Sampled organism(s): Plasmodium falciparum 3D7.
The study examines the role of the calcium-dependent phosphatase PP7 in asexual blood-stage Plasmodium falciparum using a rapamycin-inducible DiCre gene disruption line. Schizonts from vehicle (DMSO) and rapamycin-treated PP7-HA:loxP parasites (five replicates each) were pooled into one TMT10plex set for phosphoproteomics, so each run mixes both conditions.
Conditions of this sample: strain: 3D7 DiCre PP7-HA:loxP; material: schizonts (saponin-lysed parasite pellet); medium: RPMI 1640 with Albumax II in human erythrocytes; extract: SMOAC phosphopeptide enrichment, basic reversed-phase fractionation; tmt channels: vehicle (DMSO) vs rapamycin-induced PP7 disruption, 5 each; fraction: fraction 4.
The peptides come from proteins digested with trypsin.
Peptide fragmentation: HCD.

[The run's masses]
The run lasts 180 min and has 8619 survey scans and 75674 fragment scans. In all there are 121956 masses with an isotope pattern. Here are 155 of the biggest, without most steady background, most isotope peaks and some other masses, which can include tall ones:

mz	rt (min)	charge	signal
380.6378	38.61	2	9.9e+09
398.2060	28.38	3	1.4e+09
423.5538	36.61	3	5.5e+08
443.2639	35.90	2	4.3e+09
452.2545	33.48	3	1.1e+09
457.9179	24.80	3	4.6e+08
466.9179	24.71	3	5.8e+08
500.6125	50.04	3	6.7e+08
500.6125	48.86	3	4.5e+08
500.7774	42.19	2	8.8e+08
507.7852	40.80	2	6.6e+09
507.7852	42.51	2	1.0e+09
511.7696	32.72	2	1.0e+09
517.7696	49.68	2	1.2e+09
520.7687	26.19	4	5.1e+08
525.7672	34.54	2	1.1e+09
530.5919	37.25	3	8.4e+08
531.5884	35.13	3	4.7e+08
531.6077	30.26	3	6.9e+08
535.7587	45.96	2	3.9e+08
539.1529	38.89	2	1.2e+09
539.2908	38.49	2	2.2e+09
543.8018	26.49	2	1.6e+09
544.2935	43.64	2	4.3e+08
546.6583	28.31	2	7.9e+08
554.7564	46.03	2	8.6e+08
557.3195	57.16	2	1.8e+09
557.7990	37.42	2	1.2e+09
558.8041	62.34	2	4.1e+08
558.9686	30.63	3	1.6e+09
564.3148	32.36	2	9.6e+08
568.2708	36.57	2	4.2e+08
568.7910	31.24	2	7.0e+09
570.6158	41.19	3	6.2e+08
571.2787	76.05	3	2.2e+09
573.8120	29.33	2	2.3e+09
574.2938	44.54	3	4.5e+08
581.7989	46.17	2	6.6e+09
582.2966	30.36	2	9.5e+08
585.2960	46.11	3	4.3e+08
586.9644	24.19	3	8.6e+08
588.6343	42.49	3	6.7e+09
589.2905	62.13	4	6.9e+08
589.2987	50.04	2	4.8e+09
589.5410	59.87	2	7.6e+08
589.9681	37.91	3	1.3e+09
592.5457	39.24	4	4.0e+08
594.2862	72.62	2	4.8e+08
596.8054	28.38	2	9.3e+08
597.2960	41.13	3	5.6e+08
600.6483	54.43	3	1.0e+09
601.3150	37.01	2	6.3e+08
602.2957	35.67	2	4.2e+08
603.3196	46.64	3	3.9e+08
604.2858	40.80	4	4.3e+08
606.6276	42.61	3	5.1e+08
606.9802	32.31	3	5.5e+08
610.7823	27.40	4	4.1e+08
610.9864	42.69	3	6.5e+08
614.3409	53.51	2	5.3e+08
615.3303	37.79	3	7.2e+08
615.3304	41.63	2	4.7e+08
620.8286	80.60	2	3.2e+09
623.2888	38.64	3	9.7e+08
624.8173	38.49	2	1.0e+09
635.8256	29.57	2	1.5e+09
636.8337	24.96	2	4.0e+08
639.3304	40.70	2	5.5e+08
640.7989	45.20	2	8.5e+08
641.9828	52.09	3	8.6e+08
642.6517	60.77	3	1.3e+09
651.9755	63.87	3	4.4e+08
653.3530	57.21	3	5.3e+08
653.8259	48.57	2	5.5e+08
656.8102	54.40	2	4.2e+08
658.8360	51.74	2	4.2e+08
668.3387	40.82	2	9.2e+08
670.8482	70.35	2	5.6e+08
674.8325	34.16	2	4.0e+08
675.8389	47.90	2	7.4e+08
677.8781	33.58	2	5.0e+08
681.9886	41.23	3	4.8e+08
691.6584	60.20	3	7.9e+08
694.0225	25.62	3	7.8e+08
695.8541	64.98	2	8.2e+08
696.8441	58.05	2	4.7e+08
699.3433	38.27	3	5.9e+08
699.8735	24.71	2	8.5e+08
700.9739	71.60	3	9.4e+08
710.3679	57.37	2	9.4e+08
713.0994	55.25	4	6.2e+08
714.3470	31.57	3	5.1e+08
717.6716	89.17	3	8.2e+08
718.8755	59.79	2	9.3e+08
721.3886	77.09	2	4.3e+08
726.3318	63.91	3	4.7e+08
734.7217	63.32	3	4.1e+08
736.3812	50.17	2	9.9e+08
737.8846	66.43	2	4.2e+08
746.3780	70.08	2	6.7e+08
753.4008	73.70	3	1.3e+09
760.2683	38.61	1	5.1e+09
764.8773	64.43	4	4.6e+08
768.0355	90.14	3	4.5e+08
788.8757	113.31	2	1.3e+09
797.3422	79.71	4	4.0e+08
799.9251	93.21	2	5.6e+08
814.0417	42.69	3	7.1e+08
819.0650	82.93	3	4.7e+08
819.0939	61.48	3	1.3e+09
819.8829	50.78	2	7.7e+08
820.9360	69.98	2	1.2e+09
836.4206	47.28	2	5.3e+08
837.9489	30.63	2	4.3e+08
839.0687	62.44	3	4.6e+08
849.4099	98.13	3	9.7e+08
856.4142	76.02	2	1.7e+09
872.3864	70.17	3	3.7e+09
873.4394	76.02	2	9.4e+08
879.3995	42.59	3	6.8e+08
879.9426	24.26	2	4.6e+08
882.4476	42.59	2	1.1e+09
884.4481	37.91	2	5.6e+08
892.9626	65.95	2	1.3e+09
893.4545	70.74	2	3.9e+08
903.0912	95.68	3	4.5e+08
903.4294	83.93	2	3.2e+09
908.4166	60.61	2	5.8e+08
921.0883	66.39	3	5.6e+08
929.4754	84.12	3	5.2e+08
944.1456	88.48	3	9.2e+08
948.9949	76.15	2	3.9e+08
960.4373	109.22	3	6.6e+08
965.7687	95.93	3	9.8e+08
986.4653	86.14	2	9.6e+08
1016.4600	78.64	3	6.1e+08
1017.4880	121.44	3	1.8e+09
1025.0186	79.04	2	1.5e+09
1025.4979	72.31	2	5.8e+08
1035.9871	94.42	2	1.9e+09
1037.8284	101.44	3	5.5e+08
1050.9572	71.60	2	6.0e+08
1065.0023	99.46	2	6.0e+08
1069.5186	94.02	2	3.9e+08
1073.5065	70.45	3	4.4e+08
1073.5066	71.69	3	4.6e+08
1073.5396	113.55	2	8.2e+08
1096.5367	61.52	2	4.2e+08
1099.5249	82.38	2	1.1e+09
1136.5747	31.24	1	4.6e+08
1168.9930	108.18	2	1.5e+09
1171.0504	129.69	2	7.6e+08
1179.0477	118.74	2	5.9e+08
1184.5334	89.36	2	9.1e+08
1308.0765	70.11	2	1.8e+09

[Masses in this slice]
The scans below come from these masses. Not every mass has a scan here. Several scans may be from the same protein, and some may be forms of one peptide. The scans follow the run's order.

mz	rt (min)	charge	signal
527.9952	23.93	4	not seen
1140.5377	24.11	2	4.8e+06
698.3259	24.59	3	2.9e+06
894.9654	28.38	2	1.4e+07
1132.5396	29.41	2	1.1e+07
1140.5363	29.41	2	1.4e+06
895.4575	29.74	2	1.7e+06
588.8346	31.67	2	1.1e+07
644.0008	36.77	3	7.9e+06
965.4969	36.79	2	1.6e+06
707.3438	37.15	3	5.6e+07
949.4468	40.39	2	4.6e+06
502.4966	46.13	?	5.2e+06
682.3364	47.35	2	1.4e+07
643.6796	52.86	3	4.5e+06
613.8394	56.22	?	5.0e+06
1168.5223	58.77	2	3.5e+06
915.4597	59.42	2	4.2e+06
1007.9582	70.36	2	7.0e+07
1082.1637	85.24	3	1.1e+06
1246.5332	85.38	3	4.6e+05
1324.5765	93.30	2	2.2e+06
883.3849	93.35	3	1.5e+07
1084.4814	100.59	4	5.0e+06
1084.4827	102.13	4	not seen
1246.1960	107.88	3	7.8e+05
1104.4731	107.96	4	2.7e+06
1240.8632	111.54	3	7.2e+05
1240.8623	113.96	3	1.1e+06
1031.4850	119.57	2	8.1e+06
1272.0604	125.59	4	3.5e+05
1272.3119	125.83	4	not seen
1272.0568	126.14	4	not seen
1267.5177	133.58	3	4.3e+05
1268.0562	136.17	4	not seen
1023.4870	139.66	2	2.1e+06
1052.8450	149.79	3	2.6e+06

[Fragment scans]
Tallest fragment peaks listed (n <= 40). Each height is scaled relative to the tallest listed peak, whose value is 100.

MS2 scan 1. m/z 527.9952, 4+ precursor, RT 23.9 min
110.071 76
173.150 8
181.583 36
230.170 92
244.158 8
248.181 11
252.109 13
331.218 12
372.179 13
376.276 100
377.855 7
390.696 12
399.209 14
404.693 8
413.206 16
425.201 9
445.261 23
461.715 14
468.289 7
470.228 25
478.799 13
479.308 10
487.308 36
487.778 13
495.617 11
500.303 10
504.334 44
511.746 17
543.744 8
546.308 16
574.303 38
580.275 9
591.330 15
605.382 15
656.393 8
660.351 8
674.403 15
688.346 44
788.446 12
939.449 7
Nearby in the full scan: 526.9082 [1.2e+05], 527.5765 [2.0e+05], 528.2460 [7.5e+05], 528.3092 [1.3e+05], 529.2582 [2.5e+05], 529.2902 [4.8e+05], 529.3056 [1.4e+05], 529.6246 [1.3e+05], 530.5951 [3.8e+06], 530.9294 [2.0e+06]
Best hit: (tmt)-TNENHNM(ox)HNS(ph)TQK(tmt) (confidence 0.95)
Protein: Exonuclease 1 (PF3D7_0725000, Q8IBK1)
Fragment matches: H immonium 110.071 | whole tag 230.170 | y2-NH3(2+) 244.158 | internal NH 252.109 | b1 331.218 | y1 376.276 | b5-NH3(2+) 404.693 | b5(2+) 413.206 | b2 445.261 | b6-NH3(2+) 461.715 | b6(2+) 470.228 | y2-NH3 487.308 | y2 504.334 | b7(2+) 543.744 | a3 546.308 | b3 574.303 | y3 605.382 | a4 660.351 | y4-H3PO4 674.403 | b4 688.346 | y5-H3PO4 788.446 | b6 939.449

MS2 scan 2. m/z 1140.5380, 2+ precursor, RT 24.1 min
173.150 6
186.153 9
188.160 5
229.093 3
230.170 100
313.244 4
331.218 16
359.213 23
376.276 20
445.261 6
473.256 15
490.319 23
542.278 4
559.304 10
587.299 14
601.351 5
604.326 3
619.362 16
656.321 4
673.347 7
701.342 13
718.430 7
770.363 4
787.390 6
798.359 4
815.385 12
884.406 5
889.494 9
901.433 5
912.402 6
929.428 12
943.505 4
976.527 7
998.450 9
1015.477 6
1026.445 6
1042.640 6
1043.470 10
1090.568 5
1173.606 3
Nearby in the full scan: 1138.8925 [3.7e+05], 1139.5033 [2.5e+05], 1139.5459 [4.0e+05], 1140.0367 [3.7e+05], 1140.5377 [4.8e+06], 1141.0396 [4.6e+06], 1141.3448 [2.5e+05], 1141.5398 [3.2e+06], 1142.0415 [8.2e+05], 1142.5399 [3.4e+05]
Best hit: (tmt)-ENNNNNNM(ox)NSGNVENK(tmt) (confidence 0.99)
Protein: carbamoyl-phosphate synthase (ammonia) (PF3D7_1308200, Q8IEN3)
Fragment matches: internal NN 229.093 | whole tag 230.170 | a1 331.218 | b1 359.213 | y1 376.276 | a2 445.261 | b2 473.256 | y2 490.319 | a3 559.304 | b3 587.299 | y3-H2O 601.351 | y3 619.362 | a4 673.347 | b4 701.342 | y4 718.430 | a5 787.390 | b5-NH3 798.359 | b5 815.385 | y6 889.494 | a6 901.433 | b6-NH3 912.402 | b6 929.428 | y7 976.527 | a7 1015.477 | b7-NH3 1026.445 | b7 1043.470 | y8 1090.568 | y9-CH4SO 1173.606

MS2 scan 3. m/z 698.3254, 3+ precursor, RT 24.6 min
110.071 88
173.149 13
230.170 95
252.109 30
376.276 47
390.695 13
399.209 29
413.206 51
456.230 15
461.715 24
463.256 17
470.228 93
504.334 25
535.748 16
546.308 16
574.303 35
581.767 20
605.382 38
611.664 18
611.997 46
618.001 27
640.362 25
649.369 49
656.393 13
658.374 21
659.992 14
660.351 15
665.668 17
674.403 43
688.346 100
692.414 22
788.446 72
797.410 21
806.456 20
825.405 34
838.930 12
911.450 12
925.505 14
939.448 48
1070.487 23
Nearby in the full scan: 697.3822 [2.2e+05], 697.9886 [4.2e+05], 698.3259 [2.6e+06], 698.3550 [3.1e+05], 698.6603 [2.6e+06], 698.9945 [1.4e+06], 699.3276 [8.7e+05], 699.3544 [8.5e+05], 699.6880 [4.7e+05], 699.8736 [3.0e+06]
Relative to scan 1, this peptide measures about 16.00 Da lighter. The peaks in common include that scan's b3, b4, b5(2+), b6, b6(2+), y1, y2 and y3. Shifted by that mass, divided by the ion's charge: scan 1's b7(2+) to 535.748.
Best hit: (tmt)-TNENHNMHNS(ph)TQK(tmt) (confidence 0.95)
Protein: Exonuclease 1 (PF3D7_0725000, Q8IBK1)
Fragment matches: H immonium 110.071 | whole tag 230.170 | internal NH 252.109 | y1 376.276 | b5(2+) 413.206 | b6-NH3(2+) 461.715 | y6-H3PO4(2+) 463.256 | b6(2+) 470.228 | y2 504.334 | b7(2+) 535.748 | a3 546.308 | b3 574.303 | y3 605.382 | a4 660.351 | parent-H3PO4(3+) 665.668 | y4-H3PO4 674.403 | b4 688.346 | y5-H3PO4 788.446 | a5 797.410 | b5 825.405 | a6 911.450 | y6-H3PO4 925.505 | b6 939.448 | b7 1070.487

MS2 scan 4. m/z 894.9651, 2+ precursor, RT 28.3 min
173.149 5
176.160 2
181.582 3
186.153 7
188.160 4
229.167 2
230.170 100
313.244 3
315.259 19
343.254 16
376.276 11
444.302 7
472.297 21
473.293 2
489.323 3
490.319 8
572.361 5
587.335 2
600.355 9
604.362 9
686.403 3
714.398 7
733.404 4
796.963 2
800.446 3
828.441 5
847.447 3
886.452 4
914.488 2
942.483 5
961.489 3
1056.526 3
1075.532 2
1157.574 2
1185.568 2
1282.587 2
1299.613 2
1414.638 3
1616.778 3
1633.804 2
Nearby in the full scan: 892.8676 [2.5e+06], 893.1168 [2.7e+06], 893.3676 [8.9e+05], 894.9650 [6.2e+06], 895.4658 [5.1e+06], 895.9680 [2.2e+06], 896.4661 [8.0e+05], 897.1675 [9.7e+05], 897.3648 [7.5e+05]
Best hit: (tmt)-IEQNNNNENNK(tmt) (confidence 0.99)
Protein: carbamoyl-phosphate synthase (ammonia) (PF3D7_1308200, Q8IEN3)
Fragment matches: whole tag 230.170 | a1 315.259 | b1 343.254 | y1 376.276 | a2 444.302 | b2 472.297 | y2-NH3 473.293 | y2 490.319 | a3 572.361 | y3-NH3 587.335 | b3 600.355 | y3 604.362 | a4 686.403 | b4 714.398 | y4 733.404 | a5 800.446 | b5 828.441 | y5 847.447 | parent-NH3(2+) 886.452 | a6 914.488 | b6 942.483 | y6 961.489 | b7 1056.526 | y7 1075.532 | a8 1157.574 | b8 1185.568 | b9-NH3 1282.587 | b9 1299.613

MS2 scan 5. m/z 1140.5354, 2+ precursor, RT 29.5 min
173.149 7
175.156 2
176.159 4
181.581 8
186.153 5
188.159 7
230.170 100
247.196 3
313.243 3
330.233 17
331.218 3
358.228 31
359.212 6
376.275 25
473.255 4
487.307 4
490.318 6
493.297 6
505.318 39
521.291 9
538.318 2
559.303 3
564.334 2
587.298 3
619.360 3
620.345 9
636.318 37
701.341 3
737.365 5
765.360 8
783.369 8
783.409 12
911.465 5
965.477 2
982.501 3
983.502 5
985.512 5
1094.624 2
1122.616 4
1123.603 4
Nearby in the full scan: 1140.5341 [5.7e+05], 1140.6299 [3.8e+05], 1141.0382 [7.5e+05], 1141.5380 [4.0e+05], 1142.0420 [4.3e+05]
The same precursor as scan 2, but 5 min later. Shared peaks include that scan's b1, b2, b3, b4, y1, y2 and y3.
Best hit: (tmt)-ENNNNNNM(ox)NSGNVENK(tmt) (confidence 0.90)
Protein: carbamoyl-phosphate synthase (ammonia) (PF3D7_1308200, Q8IEN3)
Fragment matches: whole tag 230.170 | a1 331.218 | b1 359.212 | y1 376.275 | b2 473.255 | y2 490.318 | a3 559.303 | b3 587.298 | y3 619.360 | b4 701.341

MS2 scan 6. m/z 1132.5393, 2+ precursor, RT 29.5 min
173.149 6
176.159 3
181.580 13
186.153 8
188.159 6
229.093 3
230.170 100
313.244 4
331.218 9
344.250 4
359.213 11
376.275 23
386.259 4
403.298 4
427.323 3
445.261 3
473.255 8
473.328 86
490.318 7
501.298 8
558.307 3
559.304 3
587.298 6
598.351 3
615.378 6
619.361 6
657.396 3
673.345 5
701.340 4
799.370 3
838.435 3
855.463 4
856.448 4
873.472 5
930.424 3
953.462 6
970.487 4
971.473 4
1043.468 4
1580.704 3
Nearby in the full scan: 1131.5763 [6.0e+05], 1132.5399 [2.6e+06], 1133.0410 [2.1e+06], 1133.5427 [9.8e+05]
Relative to scan 5, the neutral mass is about 15.99 Da lighter. The peaks in common include scan 5's b1, b2, b3, b4, y1, y2 and y3.
Best hit: (tmt)-ENNNNNNMNSGNVENK(tmt) (confidence 0.99)
Protein: carbamoyl-phosphate synthase (ammonia) (PF3D7_1308200, Q8IEN3)
Fragment matches: whole tag 230.170 | a1 331.218 | b1 359.213 | y1 376.275 | a2 445.261 | b2 473.255 | y2 490.318 | a3 559.304 | b3 587.298 | y3 619.361 | a4 673.345 | b4 701.340 | b7 1043.468

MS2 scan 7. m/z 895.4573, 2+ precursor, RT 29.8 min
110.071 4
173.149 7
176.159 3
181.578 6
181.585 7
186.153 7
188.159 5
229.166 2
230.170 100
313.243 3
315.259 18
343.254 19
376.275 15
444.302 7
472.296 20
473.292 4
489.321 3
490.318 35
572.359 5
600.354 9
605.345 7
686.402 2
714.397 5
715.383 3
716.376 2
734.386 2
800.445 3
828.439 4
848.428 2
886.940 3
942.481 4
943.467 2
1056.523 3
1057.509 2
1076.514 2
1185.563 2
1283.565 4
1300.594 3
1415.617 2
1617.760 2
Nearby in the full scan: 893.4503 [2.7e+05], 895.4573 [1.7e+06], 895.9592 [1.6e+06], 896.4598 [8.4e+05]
Against scan 4, the neutral mass is about 0.98 Da heavier. Shared peaks include that scan's b3, b4, b5, b6, b7, b8, y1 and y2. Moved by the same mass: scan 4's b9 to 1300.594, y3 to 605.345, y4 to 734.386, y5 to 848.428, y7 to 1076.514.
Best hit: (tmt)-IEQNNNNEN(deam)NK(tmt) (confidence 0.99)
Protein: carbamoyl-phosphate synthase (ammonia) (PF3D7_1308200, Q8IEN3)
Fragment matches: whole tag 230.170 | a1 315.259 | b1 343.254 | y1 376.275 | a2 444.302 | b2 472.296 | y2-NH3 473.292 | y2 490.318 | a3 572.359 | b3 600.354 | y3 605.345 | a4 686.402 | b4 714.397 | y4-H2O 716.376 | y4 734.386 | a5 800.445 | b5 828.439 | y5 848.428 | parent-NH3(2+) 886.940 | b6 942.481 | b7 1056.523 | y7 1076.514 | b8 1185.563 | b9-NH3 1283.565 | b9 1300.594

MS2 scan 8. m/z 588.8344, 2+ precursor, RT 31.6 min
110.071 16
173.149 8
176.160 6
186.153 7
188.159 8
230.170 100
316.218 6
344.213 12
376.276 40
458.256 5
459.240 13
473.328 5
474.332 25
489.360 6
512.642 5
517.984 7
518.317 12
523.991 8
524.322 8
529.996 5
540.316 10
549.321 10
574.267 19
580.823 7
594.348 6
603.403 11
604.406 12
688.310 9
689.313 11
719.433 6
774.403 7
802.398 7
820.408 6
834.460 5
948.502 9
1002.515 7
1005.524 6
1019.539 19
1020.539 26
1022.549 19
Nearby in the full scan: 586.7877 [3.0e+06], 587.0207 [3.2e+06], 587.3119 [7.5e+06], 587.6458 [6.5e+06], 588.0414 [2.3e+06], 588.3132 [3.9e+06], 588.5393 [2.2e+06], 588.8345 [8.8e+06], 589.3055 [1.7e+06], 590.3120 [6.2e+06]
Best hit: (tmt)-GGDDNIK(tmt) (confidence 0.99)
Protein: Exonuclease 1 (PF3D7_0725000, Q8IBK1)
Fragment matches: whole tag 230.170 | a2 316.218 | b2 344.213 | y1 376.276 | b3 459.240 | y2 489.360 | b4 574.267 | y3 603.403 | b5 688.310

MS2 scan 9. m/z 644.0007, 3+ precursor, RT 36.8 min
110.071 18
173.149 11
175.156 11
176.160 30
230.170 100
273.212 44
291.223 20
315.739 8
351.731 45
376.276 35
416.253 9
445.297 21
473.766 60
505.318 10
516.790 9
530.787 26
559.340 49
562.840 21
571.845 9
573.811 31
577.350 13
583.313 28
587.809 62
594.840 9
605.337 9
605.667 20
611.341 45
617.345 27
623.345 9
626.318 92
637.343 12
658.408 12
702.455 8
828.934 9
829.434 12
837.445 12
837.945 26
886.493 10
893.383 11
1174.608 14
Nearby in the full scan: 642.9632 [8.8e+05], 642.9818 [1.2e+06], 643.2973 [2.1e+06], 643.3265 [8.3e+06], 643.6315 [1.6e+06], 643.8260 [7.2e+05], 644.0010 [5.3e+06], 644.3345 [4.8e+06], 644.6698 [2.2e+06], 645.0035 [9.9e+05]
Best hit: (tmt)-K(tmt)DEDNNVNS(ph)K(tmt) (confidence 0.99)
Protein: carbamoyl-phosphate synthase (ammonia) (PF3D7_1308200, Q8IEN3)
Fragment matches: whole tag 230.170 | b2(2+) 351.731 | y1 376.276 | b3(2+) 416.253 | y2-H3PO4 445.297 | b4(2+) 473.766 | b5(2+) 530.787 | y3-H3PO4 559.340 | b6(2+) 587.809 | parent-H3PO4(3+) 611.341 | b7(2+) 637.343 | y4-H3PO4 658.408 | b2 702.455 | y6-H3PO4 886.493 | b6 1174.608

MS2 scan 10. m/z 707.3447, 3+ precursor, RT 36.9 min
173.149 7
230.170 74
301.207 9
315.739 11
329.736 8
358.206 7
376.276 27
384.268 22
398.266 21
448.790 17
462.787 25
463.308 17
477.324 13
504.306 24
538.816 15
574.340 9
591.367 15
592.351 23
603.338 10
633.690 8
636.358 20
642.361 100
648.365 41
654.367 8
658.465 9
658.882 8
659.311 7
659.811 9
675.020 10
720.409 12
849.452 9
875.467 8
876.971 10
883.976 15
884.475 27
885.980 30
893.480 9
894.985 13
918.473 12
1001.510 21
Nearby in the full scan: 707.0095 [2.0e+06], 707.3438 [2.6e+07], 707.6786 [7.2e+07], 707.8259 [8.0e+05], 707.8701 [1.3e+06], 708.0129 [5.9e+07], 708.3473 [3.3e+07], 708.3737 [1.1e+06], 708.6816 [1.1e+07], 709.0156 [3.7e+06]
Best hit: (tmt)-RNNEYNS(ph)NNIESK(tmt) (confidence 0.70) / (tmt)-RNNEY(ph)NSNNIESK(tmt) (confidence 0.15)
Protein: carbamoyl-phosphate synthase (ammonia) (PF3D7_1308200, Q8IEN3)
Fragment matches, assuming the first: whole tag 230.170 | y1 376.276 | y2 463.308 | y3-H2O 574.340 | y3 592.351 | b9-H3PO4(2+) 659.311 | b9-H3PO4(2+) iso1 659.811

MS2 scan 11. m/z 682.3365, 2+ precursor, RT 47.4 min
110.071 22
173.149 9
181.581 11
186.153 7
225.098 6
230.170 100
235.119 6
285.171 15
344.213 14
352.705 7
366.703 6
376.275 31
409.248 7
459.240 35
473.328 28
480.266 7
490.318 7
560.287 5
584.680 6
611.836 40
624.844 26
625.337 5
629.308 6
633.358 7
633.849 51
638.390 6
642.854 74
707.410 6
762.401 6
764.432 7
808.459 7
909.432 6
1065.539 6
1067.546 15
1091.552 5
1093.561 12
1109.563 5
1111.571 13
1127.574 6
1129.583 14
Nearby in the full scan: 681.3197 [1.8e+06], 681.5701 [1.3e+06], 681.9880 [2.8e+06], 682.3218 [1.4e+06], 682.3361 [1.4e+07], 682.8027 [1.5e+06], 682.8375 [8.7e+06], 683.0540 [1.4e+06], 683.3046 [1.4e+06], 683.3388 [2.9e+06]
Best hit: (tmt)-NDTS(ph)FNK(tmt) (confidence 0.98)
Protein: Exonuclease 1 (PF3D7_0725000, Q8IBK1)
Fragment matches: whole tag 230.170 | b1 344.213 | y1 376.275 | b2 459.240 | y2 490.318 | b3 560.287 | b4-H3PO4 629.308

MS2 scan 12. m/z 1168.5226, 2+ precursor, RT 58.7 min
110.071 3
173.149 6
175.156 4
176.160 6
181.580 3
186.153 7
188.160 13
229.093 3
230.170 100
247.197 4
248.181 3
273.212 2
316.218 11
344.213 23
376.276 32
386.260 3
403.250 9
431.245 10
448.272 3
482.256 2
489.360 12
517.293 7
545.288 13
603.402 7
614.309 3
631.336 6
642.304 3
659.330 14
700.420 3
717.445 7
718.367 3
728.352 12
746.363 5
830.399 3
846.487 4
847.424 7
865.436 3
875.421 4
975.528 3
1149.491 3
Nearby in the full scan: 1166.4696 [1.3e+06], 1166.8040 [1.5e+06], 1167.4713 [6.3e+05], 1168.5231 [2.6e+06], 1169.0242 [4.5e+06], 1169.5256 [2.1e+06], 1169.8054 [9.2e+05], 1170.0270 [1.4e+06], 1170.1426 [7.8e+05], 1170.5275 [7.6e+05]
Best hit: (tmt)-NSNNS(ph)FC(cam)NNEENNLK(tmt) (confidence 0.99)
Protein: carbamoyl-phosphate synthase (ammonia) (PF3D7_1308200, Q8IEN3)
Fragment matches: internal NN 229.093 | whole tag 230.170 | a1 316.218 | b1 344.213 | y1 376.276 | a2 403.250 | b2 431.245 | y2 489.360 | a3 517.293 | b3 545.288 | y3 603.402 | a4 631.336 | b4-NH3 642.304 | b4 659.330 | y4-NH3 700.420 | y4 717.445 | b5-H3PO4 728.352 | y5 846.487 | b6-H3PO4 875.421 | y6 975.528 | b8-H3PO4 1149.491

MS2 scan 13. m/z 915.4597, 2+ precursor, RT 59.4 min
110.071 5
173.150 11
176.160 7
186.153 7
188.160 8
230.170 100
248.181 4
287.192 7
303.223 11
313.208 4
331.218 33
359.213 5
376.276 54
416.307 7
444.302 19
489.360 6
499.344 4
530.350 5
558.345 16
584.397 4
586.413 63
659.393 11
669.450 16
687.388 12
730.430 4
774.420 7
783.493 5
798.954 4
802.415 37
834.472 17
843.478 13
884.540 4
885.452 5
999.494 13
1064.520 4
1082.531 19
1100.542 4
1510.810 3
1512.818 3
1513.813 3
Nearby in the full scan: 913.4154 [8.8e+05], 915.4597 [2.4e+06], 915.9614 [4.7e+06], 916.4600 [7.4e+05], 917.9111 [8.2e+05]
Best hit: (tmt)-TLNEDM(ox)NT(ph)PIK(tmt) (confidence 0.99)
Protein: Exonuclease 1 (PF3D7_0725000, Q8IBK1)
Fragment matches: whole tag 230.170 | a1 303.223 | b1 331.218 | y1 376.276 | a2 416.307 | b2 444.302 | y2 489.360 | a3 530.350 | b3 558.345 | y3 586.413 | a4 659.393 | y4-H3PO4 669.450 | b4 687.388 | a5 774.420 | y5-H3PO4 783.493 | b5 802.415 | b6-CH4SO 885.452 | b7-CH4SO 999.494

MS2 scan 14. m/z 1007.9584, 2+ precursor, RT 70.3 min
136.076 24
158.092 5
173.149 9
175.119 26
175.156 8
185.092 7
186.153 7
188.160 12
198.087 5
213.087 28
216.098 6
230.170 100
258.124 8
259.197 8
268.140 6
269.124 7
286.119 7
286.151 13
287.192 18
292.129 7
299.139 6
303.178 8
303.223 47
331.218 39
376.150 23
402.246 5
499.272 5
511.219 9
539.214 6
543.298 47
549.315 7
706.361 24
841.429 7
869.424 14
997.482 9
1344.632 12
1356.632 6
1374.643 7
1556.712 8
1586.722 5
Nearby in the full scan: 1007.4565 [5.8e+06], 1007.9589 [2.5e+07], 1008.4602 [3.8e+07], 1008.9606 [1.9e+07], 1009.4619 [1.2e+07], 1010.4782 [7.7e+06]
Best hit: (tmt)-TPDYYQS(ph)QSSFVQR (confidence 0.45) / (tmt)-TPDYYQSQSS(ph)FVQR (confidence 0.30) / (tmt)-TPDYYQSQS(ph)SFVQR (confidence 0.25)
Protein: Rhomboid-like protease (PF3D7_1114100.1, Q8IIM2)
Fragment matches, assuming the first: Y immonium 136.076 | y1-NH3 158.092 | y1 175.119 | internal PD-CO 185.092 | internal QS-H2O 198.087 | internal PD 213.087 | internal QS 216.098 | whole tag 230.170 | y2-NH3 286.151 | internal YQ 292.129 | y2 303.178 | a1 303.223 | b1 331.218 | internal PDY 376.150 | y3 402.246 | internal PDYY 539.214 | b3 543.298 | y4 549.315 | b4 706.361 | a5 841.429 | b5 869.424 | b6 997.482 | y11-H3PO4 1374.643 | y13-H3PO4 1586.722

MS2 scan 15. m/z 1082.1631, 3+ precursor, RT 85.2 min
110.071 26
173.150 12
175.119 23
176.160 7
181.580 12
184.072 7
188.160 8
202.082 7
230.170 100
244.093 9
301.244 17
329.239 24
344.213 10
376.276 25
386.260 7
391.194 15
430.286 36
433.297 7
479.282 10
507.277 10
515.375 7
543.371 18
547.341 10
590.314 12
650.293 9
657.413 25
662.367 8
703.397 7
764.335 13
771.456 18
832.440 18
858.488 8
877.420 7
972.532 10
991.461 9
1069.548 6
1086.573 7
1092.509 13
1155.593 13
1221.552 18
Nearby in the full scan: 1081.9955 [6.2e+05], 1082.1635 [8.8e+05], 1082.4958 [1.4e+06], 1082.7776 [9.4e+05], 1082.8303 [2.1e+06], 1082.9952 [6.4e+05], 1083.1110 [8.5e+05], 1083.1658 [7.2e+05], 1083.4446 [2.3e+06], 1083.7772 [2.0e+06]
Best hit: (tmt)-VTINNSNNS(ph)ISNNENVETNLNC(cam)VSER (confidence 0.70) / (tmt)-VTINNSNNSIS(ph)NNENVETNLNC(cam)VSER (confidence 0.30)
Protein: carbamoyl-phosphate synthase (ammonia) (PF3D7_1308200, Q8IEN3)
Fragment matches, assuming the first: y1 175.119 | internal NS-H2O 184.072 | internal NS 202.082 | whole tag 230.170 | internal NE 244.093 | a1 301.244 | b1 329.239 | y3 391.194 | b2 430.286 | a3 515.375 | b3 543.371 | y5 650.293 | b4 657.413 | y6 764.335 | b5 771.456 | b6 858.488 | y7 877.420 | b7 972.532 | y8 991.461 | b8-NH3 1069.548 | b8 1086.573 | y9 1092.509 | b9-H3PO4 1155.593 | y10 1221.552

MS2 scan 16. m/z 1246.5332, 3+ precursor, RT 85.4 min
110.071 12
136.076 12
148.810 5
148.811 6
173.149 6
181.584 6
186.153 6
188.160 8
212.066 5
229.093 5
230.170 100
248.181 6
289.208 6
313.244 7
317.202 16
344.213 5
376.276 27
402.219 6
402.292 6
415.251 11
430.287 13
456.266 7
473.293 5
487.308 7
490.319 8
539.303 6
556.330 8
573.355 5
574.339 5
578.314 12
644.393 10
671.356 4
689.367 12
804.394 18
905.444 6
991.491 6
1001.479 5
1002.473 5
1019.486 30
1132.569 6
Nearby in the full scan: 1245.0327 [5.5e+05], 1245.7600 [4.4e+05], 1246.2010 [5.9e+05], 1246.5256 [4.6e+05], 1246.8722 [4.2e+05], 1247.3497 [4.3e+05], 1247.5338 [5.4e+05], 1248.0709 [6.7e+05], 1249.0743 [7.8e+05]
Best hit: (tmt)-SIGSDDTNILS(ph)AQNSNNNFS(ph)C(cam)NNENM(ox)NK(tmt) picked at isotope +1 (confidence 0.40) / (tmt)-SIGSDDTNILS(ph)AQNS(ph)NNNFSC(cam)NNENM(ox)NK(tmt) picked at isotope +1 (confidence 0.20) / (tmt)-SIGSDDTNILSAQNS(ph)NNNFS(ph)C(cam)NNENM(ox)NK(tmt) picked at isotope +1 (confidence 0.20) / another sequence or form (confidence 0.20)
Protein: carbamoyl-phosphate synthase (ammonia) (PF3D7_1308200, Q8IEN3)
Fragment matches, assuming the first: internal NN 229.093 | whole tag 230.170 | a1 289.208 | b1 317.202 | y1 376.276 | a2 402.292 | b2 430.287 | y2-NH3 473.293 | b3 487.308 | y2 490.319 | b4-H2O 556.330 | y3-CH4SO 573.355 | b4 574.339 | b5-H2O 671.356 | b5 689.367 | b6 804.394 | b7 905.444 | a8 991.491 | b8-H2O 1001.479 | b8 1019.486 | b9 1132.569

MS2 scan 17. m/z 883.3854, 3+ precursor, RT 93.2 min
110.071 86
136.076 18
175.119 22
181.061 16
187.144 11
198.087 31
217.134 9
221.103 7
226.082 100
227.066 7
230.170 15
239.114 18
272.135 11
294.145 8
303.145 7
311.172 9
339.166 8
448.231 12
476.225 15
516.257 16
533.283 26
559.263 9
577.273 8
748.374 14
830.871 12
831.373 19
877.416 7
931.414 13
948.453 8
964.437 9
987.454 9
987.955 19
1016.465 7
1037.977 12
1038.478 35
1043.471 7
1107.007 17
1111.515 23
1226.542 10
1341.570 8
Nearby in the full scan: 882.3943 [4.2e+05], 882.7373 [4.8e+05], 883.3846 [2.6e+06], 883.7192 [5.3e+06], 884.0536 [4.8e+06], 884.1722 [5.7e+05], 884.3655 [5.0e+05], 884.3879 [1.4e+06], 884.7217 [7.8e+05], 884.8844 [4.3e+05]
Best hit: (ac)-S(ph)NIHTLAEYRDDYAENTPFNR (confidence 0.99)
Protein: Rhomboid-like protease (PF3D7_1114100.1, Q8IIM2)
Fragment matches: H immonium 110.071 | Y immonium 136.076 | y1 175.119 | internal HT-H2O 221.103 | b2-H3PO4 226.082 | internal HT 239.114 | y2-NH3 272.135 | b3-H3PO4 339.166 | b4-H3PO4 476.225 | y4-NH3 516.257 | y4 533.283 | b5-H3PO4 577.273 | y6 748.374 | y13(2+) 830.871 | y13(2+) iso1 831.373 | y7 877.416 | y8 948.453 | y16(2+) 987.454 | y16(2+) iso1 987.955 | y17(2+) 1037.977 | y9 1111.515 | y10 1226.542 | y11 1341.570

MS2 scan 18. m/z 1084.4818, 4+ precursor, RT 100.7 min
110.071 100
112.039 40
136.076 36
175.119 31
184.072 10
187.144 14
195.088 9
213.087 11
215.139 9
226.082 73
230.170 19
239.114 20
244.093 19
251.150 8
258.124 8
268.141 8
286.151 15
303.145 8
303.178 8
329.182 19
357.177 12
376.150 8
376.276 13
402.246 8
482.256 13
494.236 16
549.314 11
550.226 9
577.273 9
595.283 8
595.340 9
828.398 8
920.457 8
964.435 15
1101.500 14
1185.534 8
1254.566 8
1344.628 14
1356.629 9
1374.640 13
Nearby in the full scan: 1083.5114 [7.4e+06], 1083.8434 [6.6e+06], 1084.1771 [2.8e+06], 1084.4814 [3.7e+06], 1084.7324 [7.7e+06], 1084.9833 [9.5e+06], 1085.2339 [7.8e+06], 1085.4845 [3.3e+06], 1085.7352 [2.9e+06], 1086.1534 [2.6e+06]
Best hit: (ac)-SNIHTLAEYRDDYAENTPFNRTPDYYQSQSS(ph)FVQR (confidence 0.40) / (ac)-SNIHTLAEYRDDYAENTPFNRTPDYYQSQS(ph)SFVQR (confidence 0.30) / (ac)-SNIHTLAEYRDDYAENTPFNRTPDYYQS(ph)QSSFVQR (confidence 0.10) / another sequence or form (confidence 0.20)
Protein: Rhomboid-like protease (PF3D7_1114100.1, Q8IIM2), if the peptide is right
Fragment matches, assuming the first: H immonium 110.071 | Y immonium 136.076 | y1 175.119 | internal TL-CO 187.144 | internal PD 213.087 | internal TL 215.139 | b2-H2O 226.082 | internal HT 239.114 | b2 244.093 | internal IH 251.150 | y2-NH3 286.151 | y2 303.178 | a3 329.182 | b3 357.177 | internal PDY 376.150 | y3 402.246 | b4 494.236 | y4 549.314 | internal YRDD 550.226 | b5-H2O 577.273 | b5 595.283 | y8-H3PO4 920.457 | b23(2+) 1374.640

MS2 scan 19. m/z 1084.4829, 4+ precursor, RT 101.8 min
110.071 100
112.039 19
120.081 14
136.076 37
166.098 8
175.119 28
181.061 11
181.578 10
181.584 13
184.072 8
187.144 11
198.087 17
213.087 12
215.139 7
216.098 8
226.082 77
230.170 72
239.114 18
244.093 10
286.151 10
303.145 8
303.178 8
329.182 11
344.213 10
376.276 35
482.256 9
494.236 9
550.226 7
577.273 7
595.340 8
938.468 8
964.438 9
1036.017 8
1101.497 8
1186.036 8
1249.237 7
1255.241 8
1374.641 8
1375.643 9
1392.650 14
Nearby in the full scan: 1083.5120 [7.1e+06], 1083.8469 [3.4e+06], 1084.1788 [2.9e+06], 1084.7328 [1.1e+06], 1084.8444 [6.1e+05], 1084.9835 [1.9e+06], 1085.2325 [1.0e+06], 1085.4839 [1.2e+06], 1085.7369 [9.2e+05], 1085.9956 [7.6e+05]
Best hit: (ac)-SNIHT(ph)LAEYRDDYAENTPFNRTPDYYQSQSSFVQR (confidence 0.35) / (ac)-SNIHTLAEYRDDY(ph)AENTPFNRTPDYYQSQSSFVQR (confidence 0.10) / (ac)-SNIHTLAEY(ph)RDDYAENTPFNRTPDYYQSQSSFVQR (confidence 0.05) / another sequence or form (confidence 0.50)
Protein: Rhomboid-like protease (PF3D7_1114100.1, Q8IIM2), if the peptide is right
Fragment matches, assuming the first: H immonium 110.071 | F immonium 120.081 | Y immonium 136.076 | y1 175.119 | internal PD 213.087 | a2 216.098 | b2-H2O 226.082 | b2 244.093 | y2-NH3 286.151 | y2 303.178 | a3 329.182 | b4 494.236 | internal YRDD 550.226 | b5-H3PO4 577.273 | y8 938.468 | y11-H2O 1374.641 | y11-H2O iso1 1375.643 | y11 1392.650

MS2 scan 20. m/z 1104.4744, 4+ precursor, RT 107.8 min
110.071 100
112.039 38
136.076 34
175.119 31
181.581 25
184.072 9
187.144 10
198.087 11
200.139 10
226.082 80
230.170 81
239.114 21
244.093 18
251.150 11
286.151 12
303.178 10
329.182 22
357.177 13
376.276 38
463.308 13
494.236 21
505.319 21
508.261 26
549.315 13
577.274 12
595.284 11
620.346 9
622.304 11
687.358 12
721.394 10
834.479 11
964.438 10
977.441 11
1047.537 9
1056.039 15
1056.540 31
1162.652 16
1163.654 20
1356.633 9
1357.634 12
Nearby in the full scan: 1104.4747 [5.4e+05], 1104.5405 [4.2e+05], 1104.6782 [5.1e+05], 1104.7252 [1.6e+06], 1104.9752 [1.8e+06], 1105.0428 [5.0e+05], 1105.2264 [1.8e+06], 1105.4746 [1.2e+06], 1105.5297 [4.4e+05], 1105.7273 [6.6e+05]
Best hit: unassigned

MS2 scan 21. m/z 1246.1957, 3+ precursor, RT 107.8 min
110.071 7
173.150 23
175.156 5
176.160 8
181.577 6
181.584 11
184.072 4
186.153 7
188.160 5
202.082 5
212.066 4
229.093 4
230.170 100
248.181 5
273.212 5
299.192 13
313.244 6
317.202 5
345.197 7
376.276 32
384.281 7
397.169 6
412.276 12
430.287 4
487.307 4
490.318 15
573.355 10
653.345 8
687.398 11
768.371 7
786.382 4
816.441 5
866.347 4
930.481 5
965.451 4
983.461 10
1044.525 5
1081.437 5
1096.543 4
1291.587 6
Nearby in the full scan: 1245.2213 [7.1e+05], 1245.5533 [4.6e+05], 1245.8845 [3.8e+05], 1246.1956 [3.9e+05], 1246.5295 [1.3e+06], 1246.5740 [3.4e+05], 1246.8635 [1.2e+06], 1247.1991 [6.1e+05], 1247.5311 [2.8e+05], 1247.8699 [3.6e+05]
Best hit: (tmt)-SIGS(ph)DDT(ph)NILSAQNSNNNFSC(cam)NNENM(ox)NK(tmt) (confidence 0.35) / (tmt)-SIGS(ph)DDTNILSAQNSNNNFS(ph)C(cam)NNENM(ox)NK(tmt) (confidence 0.25) / (tmt)-SIGS(ph)DDTNILSAQNS(ph)NNNFSC(cam)NNENM(ox)NK(tmt) (confidence 0.15) / (tmt)-SIGS(ph)DDTNILS(ph)AQNSNNNFSC(cam)NNENM(ox)NK(tmt) (confidence 0.10) / another sequence or form (confidence 0.15)
Protein: carbamoyl-phosphate synthase (ammonia) (PF3D7_1308200, Q8IEN3)
Fragment matches, assuming the first: whole tag 230.170 | b1 317.202 | y1 376.276 | b2-H2O 412.276 | b2 430.287 | b3 487.307 | y2 490.318 | y3-CH4SO 573.355 | y4-CH4SO 687.398 | b6-H3PO4 786.382 | y5-CH4SO 816.441 | b6-H2O 866.347 | y6-CH4SO 930.481 | y7-CH4SO 1044.525 | b8-H3PO4 1081.437 | y9-CH4SO 1291.587

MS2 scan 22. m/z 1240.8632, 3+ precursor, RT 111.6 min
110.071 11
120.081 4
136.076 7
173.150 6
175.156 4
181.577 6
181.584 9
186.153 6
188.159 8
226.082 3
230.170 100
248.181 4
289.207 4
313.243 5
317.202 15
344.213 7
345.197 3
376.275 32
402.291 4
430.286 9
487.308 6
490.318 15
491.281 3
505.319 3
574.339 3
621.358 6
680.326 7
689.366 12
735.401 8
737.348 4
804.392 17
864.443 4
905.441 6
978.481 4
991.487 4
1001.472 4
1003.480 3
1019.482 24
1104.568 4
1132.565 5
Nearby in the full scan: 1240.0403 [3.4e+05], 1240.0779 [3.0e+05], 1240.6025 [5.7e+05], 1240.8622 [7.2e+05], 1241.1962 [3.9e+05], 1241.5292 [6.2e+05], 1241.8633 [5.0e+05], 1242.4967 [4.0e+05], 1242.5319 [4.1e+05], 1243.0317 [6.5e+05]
Best hit: (tmt)-SIGSDDTNILS(ph)AQNSNNNFS(ph)C(cam)NNENMNK(tmt) (confidence 0.40) / (tmt)-SIGSDDTNILSAQNS(ph)NNNFS(ph)C(cam)NNENMNK(tmt) (confidence 0.30) / (tmt)-SIGSDDTNILS(ph)AQNS(ph)NNNFSC(cam)NNENMNK(tmt) (confidence 0.25)
Protein: carbamoyl-phosphate synthase (ammonia) (PF3D7_1308200, Q8IEN3)
Fragment matches, assuming the first: F immonium 120.081 | whole tag 230.170 | a1 289.207 | b1 317.202 | y1 376.275 | a2 402.291 | b2 430.286 | b3 487.308 | y2 490.318 | b4 574.339 | y3 621.358 | b5 689.366 | y4 735.401 | b6 804.392 | y5 864.443 | b7 905.441 | y6 978.481 | a8 991.487 | b8-H2O 1001.472 | b8 1019.482 | a9 1104.568 | b9 1132.565

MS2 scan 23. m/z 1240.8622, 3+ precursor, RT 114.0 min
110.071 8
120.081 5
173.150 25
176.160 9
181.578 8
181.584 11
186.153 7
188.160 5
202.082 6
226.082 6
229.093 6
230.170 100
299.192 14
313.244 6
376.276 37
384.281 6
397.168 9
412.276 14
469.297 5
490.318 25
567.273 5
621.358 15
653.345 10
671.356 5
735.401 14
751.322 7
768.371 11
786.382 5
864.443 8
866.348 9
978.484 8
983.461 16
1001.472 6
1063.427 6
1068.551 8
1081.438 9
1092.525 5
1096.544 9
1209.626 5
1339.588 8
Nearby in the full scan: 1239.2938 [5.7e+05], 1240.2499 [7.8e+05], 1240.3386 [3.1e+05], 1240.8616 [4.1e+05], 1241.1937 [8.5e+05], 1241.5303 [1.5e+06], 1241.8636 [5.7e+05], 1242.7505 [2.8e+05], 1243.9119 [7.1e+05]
Best hit: (tmt)-S(ph)IGSDDTNILS(ph)AQNSNNNFSC(cam)NNENMNK(tmt) (confidence 0.45) / (tmt)-S(ph)IGSDDTNILSAQNS(ph)NNNFSC(cam)NNENMNK(tmt) (confidence 0.40) / (tmt)-S(ph)IGSDDT(ph)NILSAQNSNNNFSC(cam)NNENMNK(tmt) (confidence 0.10)
Protein: carbamoyl-phosphate synthase (ammonia) (PF3D7_1308200, Q8IEN3)
Fragment matches, assuming the first: F immonium 120.081 | internal NS 202.082 | internal NN 229.093 | whole tag 230.170 | y1 376.276 | b1 397.168 | b2-H3PO4 412.276 | b3-H3PO4 469.297 | y2 490.318 | b3 567.273 | y3 621.358 | b5-H3PO4 671.356 | y4 735.401 | b5-H2O 751.322 | b6-H3PO4 786.382 | y5 864.443 | b6-H2O 866.348 | y6 978.484 | b8-H3PO4 1001.472 | b8-H2O 1081.438 | y7 1092.525 | y9 1339.588

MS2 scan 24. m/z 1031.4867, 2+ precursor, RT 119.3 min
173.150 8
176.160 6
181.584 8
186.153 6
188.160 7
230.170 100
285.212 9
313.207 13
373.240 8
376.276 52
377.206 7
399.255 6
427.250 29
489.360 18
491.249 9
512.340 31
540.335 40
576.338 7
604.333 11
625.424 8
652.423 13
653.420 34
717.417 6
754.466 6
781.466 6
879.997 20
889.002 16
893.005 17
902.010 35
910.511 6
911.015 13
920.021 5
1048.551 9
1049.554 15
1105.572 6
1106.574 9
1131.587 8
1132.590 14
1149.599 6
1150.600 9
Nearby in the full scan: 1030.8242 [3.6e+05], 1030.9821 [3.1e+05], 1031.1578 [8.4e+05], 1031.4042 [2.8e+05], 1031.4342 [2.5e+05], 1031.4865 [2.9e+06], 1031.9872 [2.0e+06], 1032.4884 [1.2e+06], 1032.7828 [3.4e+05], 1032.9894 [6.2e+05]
Best hit: (tmt)-M(ox)NLIT(ph)S(ph)SEEYLK(tmt) (confidence 0.40) / (tmt)-M(ox)NLIT(ph)SS(ph)EEYLK(tmt) (confidence 0.35) / (tmt)-M(ox)NLITS(ph)S(ph)EEYLK(tmt) (confidence 0.25)
Protein: carbamoyl-phosphate synthase (ammonia) (PF3D7_1308200, Q8IEN3)
Fragment matches, assuming the first: whole tag 230.170 | y1 376.276 | b1 377.206 | b2-CH4SO 427.250 | y2 489.360 | b2 491.249 | b3-CH4SO 540.335 | a3 576.338 | b3 604.333 | y3 652.423 | b4-CH4SO 653.420 | b4 717.417 | y4 781.466 | y5 910.511

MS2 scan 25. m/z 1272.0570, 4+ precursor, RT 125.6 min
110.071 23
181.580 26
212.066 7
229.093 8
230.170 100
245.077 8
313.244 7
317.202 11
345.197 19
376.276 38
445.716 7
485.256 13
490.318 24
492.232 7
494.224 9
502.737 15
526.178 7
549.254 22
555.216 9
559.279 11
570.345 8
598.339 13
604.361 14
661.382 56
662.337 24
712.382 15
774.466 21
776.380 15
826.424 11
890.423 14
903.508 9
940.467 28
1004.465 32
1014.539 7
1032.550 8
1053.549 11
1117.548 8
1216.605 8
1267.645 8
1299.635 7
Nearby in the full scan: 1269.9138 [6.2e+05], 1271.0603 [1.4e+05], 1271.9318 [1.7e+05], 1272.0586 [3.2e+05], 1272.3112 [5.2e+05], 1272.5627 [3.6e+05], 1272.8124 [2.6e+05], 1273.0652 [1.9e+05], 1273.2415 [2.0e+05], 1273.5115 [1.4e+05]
Best hit: no peptide assigned

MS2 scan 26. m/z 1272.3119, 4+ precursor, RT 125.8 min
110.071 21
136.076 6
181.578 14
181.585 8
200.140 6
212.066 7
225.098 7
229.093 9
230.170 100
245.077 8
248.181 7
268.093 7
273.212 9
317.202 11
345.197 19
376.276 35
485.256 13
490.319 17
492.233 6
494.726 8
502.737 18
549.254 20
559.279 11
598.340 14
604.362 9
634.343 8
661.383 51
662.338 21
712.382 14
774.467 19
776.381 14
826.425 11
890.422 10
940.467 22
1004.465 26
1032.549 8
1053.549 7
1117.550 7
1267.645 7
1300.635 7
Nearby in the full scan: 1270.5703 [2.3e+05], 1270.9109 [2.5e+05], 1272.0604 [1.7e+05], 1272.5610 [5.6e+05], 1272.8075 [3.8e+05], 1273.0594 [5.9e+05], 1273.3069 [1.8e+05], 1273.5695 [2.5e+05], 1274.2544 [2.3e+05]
Best hit: unidentified

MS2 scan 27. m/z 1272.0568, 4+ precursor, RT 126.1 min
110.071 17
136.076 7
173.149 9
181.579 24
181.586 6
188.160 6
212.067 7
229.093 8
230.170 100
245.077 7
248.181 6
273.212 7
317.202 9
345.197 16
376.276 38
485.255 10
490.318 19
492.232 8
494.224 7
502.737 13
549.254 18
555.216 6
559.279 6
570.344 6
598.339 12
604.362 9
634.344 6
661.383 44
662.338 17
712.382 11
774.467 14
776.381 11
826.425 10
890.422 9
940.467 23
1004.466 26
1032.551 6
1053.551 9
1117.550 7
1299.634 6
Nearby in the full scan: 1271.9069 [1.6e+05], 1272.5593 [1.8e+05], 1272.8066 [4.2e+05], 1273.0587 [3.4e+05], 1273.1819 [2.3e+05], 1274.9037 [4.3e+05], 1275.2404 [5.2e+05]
Best hit: unidentified

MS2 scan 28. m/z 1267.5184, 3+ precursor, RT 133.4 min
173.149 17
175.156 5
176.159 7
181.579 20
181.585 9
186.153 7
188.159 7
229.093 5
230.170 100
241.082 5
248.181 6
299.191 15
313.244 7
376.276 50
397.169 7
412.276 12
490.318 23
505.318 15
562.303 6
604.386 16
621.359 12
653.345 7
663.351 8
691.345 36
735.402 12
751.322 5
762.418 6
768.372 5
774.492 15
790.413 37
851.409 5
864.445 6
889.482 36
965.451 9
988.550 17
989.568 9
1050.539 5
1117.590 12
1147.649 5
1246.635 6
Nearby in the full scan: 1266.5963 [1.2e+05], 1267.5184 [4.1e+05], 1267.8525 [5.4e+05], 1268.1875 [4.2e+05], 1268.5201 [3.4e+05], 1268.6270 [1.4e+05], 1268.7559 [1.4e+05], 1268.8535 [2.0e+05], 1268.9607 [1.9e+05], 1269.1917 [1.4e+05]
Best hit: (tmt)-S(ph)IGS(ph)DDT(ph)NILSAQNSNNNFSC(cam)NNENMNK(tmt) (confidence 0.20) / (tmt)-S(ph)IGS(ph)DDTNILSAQNSNNNFS(ph)C(cam)NNENMNK(tmt) (confidence 0.20) / (tmt)-S(ph)IGS(ph)DDTNILS(ph)AQNSNNNFSC(cam)NNENMNK(tmt) (confidence 0.10) / (tmt)-S(ph)IGSDDT(ph)NILSAQNSNNNFS(ph)C(cam)NNENMNK(tmt) (confidence 0.10) / another sequence or form (confidence 0.40)
Protein: carbamoyl-phosphate synthase (ammonia) (PF3D7_1308200, Q8IEN3), if the peptide is right
Fragment matches, assuming the first: whole tag 230.170 | y1 376.276 | b1 397.169 | b2-H3PO4 412.276 | y2 490.318 | y3 621.359 | y4 735.402 | b5-H3PO4 751.322 | y5 864.445

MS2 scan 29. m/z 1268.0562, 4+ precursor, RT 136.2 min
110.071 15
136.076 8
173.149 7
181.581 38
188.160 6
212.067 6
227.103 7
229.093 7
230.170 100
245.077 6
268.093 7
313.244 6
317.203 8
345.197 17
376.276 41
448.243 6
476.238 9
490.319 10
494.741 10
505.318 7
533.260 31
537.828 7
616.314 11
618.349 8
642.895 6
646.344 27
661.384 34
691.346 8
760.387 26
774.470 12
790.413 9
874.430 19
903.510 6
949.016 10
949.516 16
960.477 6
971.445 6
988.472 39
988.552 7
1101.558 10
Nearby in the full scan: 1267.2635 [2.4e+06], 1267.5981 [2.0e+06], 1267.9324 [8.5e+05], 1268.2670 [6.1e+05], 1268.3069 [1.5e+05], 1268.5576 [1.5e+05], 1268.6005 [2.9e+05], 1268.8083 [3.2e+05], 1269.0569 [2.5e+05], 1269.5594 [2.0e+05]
Best hit: unknown

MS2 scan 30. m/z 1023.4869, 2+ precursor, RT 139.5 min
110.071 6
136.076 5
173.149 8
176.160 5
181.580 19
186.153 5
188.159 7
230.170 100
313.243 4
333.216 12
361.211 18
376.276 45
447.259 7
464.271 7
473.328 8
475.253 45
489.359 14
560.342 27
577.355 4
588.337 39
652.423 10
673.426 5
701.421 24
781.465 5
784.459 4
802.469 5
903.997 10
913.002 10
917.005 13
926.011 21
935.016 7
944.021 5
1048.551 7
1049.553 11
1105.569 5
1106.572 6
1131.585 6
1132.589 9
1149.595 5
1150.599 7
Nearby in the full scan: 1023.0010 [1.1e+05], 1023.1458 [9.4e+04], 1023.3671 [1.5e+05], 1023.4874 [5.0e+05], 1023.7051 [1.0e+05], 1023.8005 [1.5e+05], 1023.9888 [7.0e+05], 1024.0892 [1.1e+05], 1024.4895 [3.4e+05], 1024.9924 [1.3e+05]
Best hit: (tmt)-MNLITS(ph)S(ph)EEYLK(tmt) (confidence 0.90) / (tmt)-MNLIT(ph)S(ph)SEEYLK(tmt) (confidence 0.05)
Protein: carbamoyl-phosphate synthase (ammonia) (PF3D7_1308200, Q8IEN3)
Fragment matches, assuming the first: Y immonium 136.076 | whole tag 230.170 | a1 333.216 | b1 361.211 | y1 376.276 | a2 447.259 | b2 475.253 | y2 489.359 | a3 560.342 | b3 588.337 | y3 652.423 | a4 673.426 | b4 701.421 | y4 781.465 | b5-H2O 784.459 | b5 802.469

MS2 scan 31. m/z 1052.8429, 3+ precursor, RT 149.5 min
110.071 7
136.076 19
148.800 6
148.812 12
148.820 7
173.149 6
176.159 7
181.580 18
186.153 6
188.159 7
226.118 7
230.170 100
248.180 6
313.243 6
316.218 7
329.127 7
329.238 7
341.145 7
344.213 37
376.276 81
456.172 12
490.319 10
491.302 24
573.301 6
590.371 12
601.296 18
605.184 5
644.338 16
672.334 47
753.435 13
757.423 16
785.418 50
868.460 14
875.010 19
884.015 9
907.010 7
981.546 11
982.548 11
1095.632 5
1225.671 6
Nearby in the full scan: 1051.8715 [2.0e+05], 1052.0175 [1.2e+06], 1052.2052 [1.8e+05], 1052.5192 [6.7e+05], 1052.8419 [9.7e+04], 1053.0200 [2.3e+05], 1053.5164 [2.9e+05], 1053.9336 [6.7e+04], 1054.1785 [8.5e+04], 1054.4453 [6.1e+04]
Best hit: (tmt)-NPC(cam)AIPQDDLS(ph)NEGIEIIDYVDK(tmt) (confidence 0.90)
Protein: Uncharacterized protein (PF3D7_0501000, Q8I490)
Fragment matches: Y immonium 136.076 | internal PQ 226.118 | whole tag 230.170 | a1 316.218 | internal PC(cam)A 329.127 | internal PQD 341.145 | b1 344.213 | y1 376.276 | internal PQDD 456.172 | y2 491.302 | a3 573.301 | y3 590.371 | b3 601.296 | a4 644.338 | b4 672.334 | y4 753.435 | a5 757.423 | b5 785.418 | y5 868.460 | y6 981.546 | y6 iso1 982.548

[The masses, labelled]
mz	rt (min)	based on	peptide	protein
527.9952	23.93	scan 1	(tmt)-TNENHNM(ox)HNS(ph)TQK(tmt)	Exonuclease 1 (Q8IBK1)
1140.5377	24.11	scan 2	(tmt)-ENNNNNNM(ox)NSGNVENK(tmt)	carbamoyl-phosphate synthase (ammonia) (Q8IEN3)
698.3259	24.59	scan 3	(tmt)-TNENHNMHNS(ph)TQK(tmt)	Exonuclease 1 (Q8IBK1)
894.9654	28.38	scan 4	(tmt)-IEQNNNNENNK(tmt)	carbamoyl-phosphate synthase (ammonia) (Q8IEN3)
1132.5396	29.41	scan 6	(tmt)-ENNNNNNMNSGNVENK(tmt)	carbamoyl-phosphate synthase (ammonia) (Q8IEN3)
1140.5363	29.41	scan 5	(tmt)-ENNNNNNM(ox)NSGNVENK(tmt)	carbamoyl-phosphate synthase (ammonia) (Q8IEN3)
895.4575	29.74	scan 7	(tmt)-IEQNNNNEN(deam)NK(tmt)	carbamoyl-phosphate synthase (ammonia) (Q8IEN3)
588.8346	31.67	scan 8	(tmt)-GGDDNIK(tmt)	Exonuclease 1 (Q8IBK1)
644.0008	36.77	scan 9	(tmt)-K(tmt)DEDNNVNS(ph)K(tmt)	carbamoyl-phosphate synthase (ammonia) (Q8IEN3)
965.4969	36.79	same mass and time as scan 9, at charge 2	(tmt)-K(tmt)DEDNNVNS(ph)K(tmt)	carbamoyl-phosphate synthase (ammonia) (Q8IEN3)
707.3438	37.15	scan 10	(tmt)-RNNEYNS(ph)NNIESK(tmt) (site uncertain)	carbamoyl-phosphate synthase (ammonia) (Q8IEN3)
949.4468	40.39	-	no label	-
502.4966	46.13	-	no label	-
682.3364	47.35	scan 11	(tmt)-NDTS(ph)FNK(tmt)	Exonuclease 1 (Q8IBK1)
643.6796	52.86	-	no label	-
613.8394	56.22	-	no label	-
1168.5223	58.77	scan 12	(tmt)-NSNNS(ph)FC(cam)NNEENNLK(tmt)	carbamoyl-phosphate synthase (ammonia) (Q8IEN3)
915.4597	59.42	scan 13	(tmt)-TLNEDM(ox)NT(ph)PIK(tmt)	Exonuclease 1 (Q8IBK1)
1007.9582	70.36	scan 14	(tmt)-TPDYYQS(ph)QSSFVQR (site uncertain)	Rhomboid-like protease (Q8IIM2)
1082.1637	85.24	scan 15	(tmt)-VTINNSNNS(ph)ISNNENVETNLNC(cam)VSER (site uncertain)	carbamoyl-phosphate synthase (ammonia) (Q8IEN3)
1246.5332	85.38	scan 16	(tmt)-SIGSDDTNILS(ph)AQNSNNNFS(ph)C(cam)NNENM(ox)NK(tmt) picked at isotope +1 (site uncertain)	carbamoyl-phosphate synthase (ammonia) (Q8IEN3)
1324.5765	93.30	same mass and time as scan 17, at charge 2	(ac)-S(ph)NIHTLAEYRDDYAENTPFNR	Rhomboid-like protease (Q8IIM2)
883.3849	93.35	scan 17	(ac)-S(ph)NIHTLAEYRDDYAENTPFNR	Rhomboid-like protease (Q8IIM2)
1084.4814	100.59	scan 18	(ac)-SNIHTLAEYRDDYAENTPFNRTPDYYQSQSS(ph)FVQR (only a guess)	Rhomboid-like protease (Q8IIM2), if the peptide is right
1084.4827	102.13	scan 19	(ac)-SNIHT(ph)LAEYRDDYAENTPFNRTPDYYQSQSSFVQR (only a guess)	Rhomboid-like protease (Q8IIM2), if the peptide is right
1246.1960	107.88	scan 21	(tmt)-SIGS(ph)DDT(ph)NILSAQNSNNNFSC(cam)NNENM(ox)NK(tmt) (site uncertain)	carbamoyl-phosphate synthase (ammonia) (Q8IEN3)
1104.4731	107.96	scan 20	no label	-
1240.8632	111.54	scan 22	(tmt)-SIGSDDTNILS(ph)AQNSNNNFS(ph)C(cam)NNENMNK(tmt) (site uncertain)	carbamoyl-phosphate synthase (ammonia) (Q8IEN3)
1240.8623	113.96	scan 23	(tmt)-S(ph)IGSDDTNILS(ph)AQNSNNNFSC(cam)NNENMNK(tmt) (site uncertain)	carbamoyl-phosphate synthase (ammonia) (Q8IEN3)
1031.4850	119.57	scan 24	(tmt)-M(ox)NLIT(ph)S(ph)SEEYLK(tmt) (site uncertain)	carbamoyl-phosphate synthase (ammonia) (Q8IEN3)
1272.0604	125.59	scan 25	no label	-
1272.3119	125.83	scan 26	no label	-
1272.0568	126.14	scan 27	no label	-
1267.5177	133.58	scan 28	(tmt)-S(ph)IGS(ph)DDT(ph)NILSAQNSNNNFSC(cam)NNENMNK(tmt) (only a guess)	carbamoyl-phosphate synthase (ammonia) (Q8IEN3), if the peptide is right
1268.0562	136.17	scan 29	no label	-
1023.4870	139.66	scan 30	(tmt)-MNLITS(ph)S(ph)EEYLK(tmt) (site uncertain)	carbamoyl-phosphate synthase (ammonia) (Q8IEN3)
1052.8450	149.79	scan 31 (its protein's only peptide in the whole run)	(tmt)-NPC(cam)AIPQDDLS(ph)NEGIEIIDYVDK(tmt)	Uncharacterized protein (Q8I490) (rests on one peptide)

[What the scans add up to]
- Scans 1, 3, 8, 11 and 13: 4 peptides of Exonuclease 1 (PF3D7_0725000, Q8IBK1). These scans cover residues 495-501, 841-851, 995-1001 and 1073-1085 of its 1347 residues.
- Scans 2, 4, 5, 6, 7, 9, 10, 12, 15, 16, 21, 22, 23, 24 and 30: 8 peptides of carbamoyl-phosphate synthase (ammonia) (PF3D7_1308200, Q8IEN3). These scans cover residues 58-72, 312-323, 387-397, 412-421, 1280-1295, 1335-1360, 1373-1400 and 1689-1701 of its 2375 residues. Scan 28 may belong here too.
- Scans 14 and 17: 2 peptides of Rhomboid-like protease (PF3D7_1114100.1, Q8IIM2). These scans cover residues 2-36 of its 278 residues. Scans 18 and 19 may belong here too.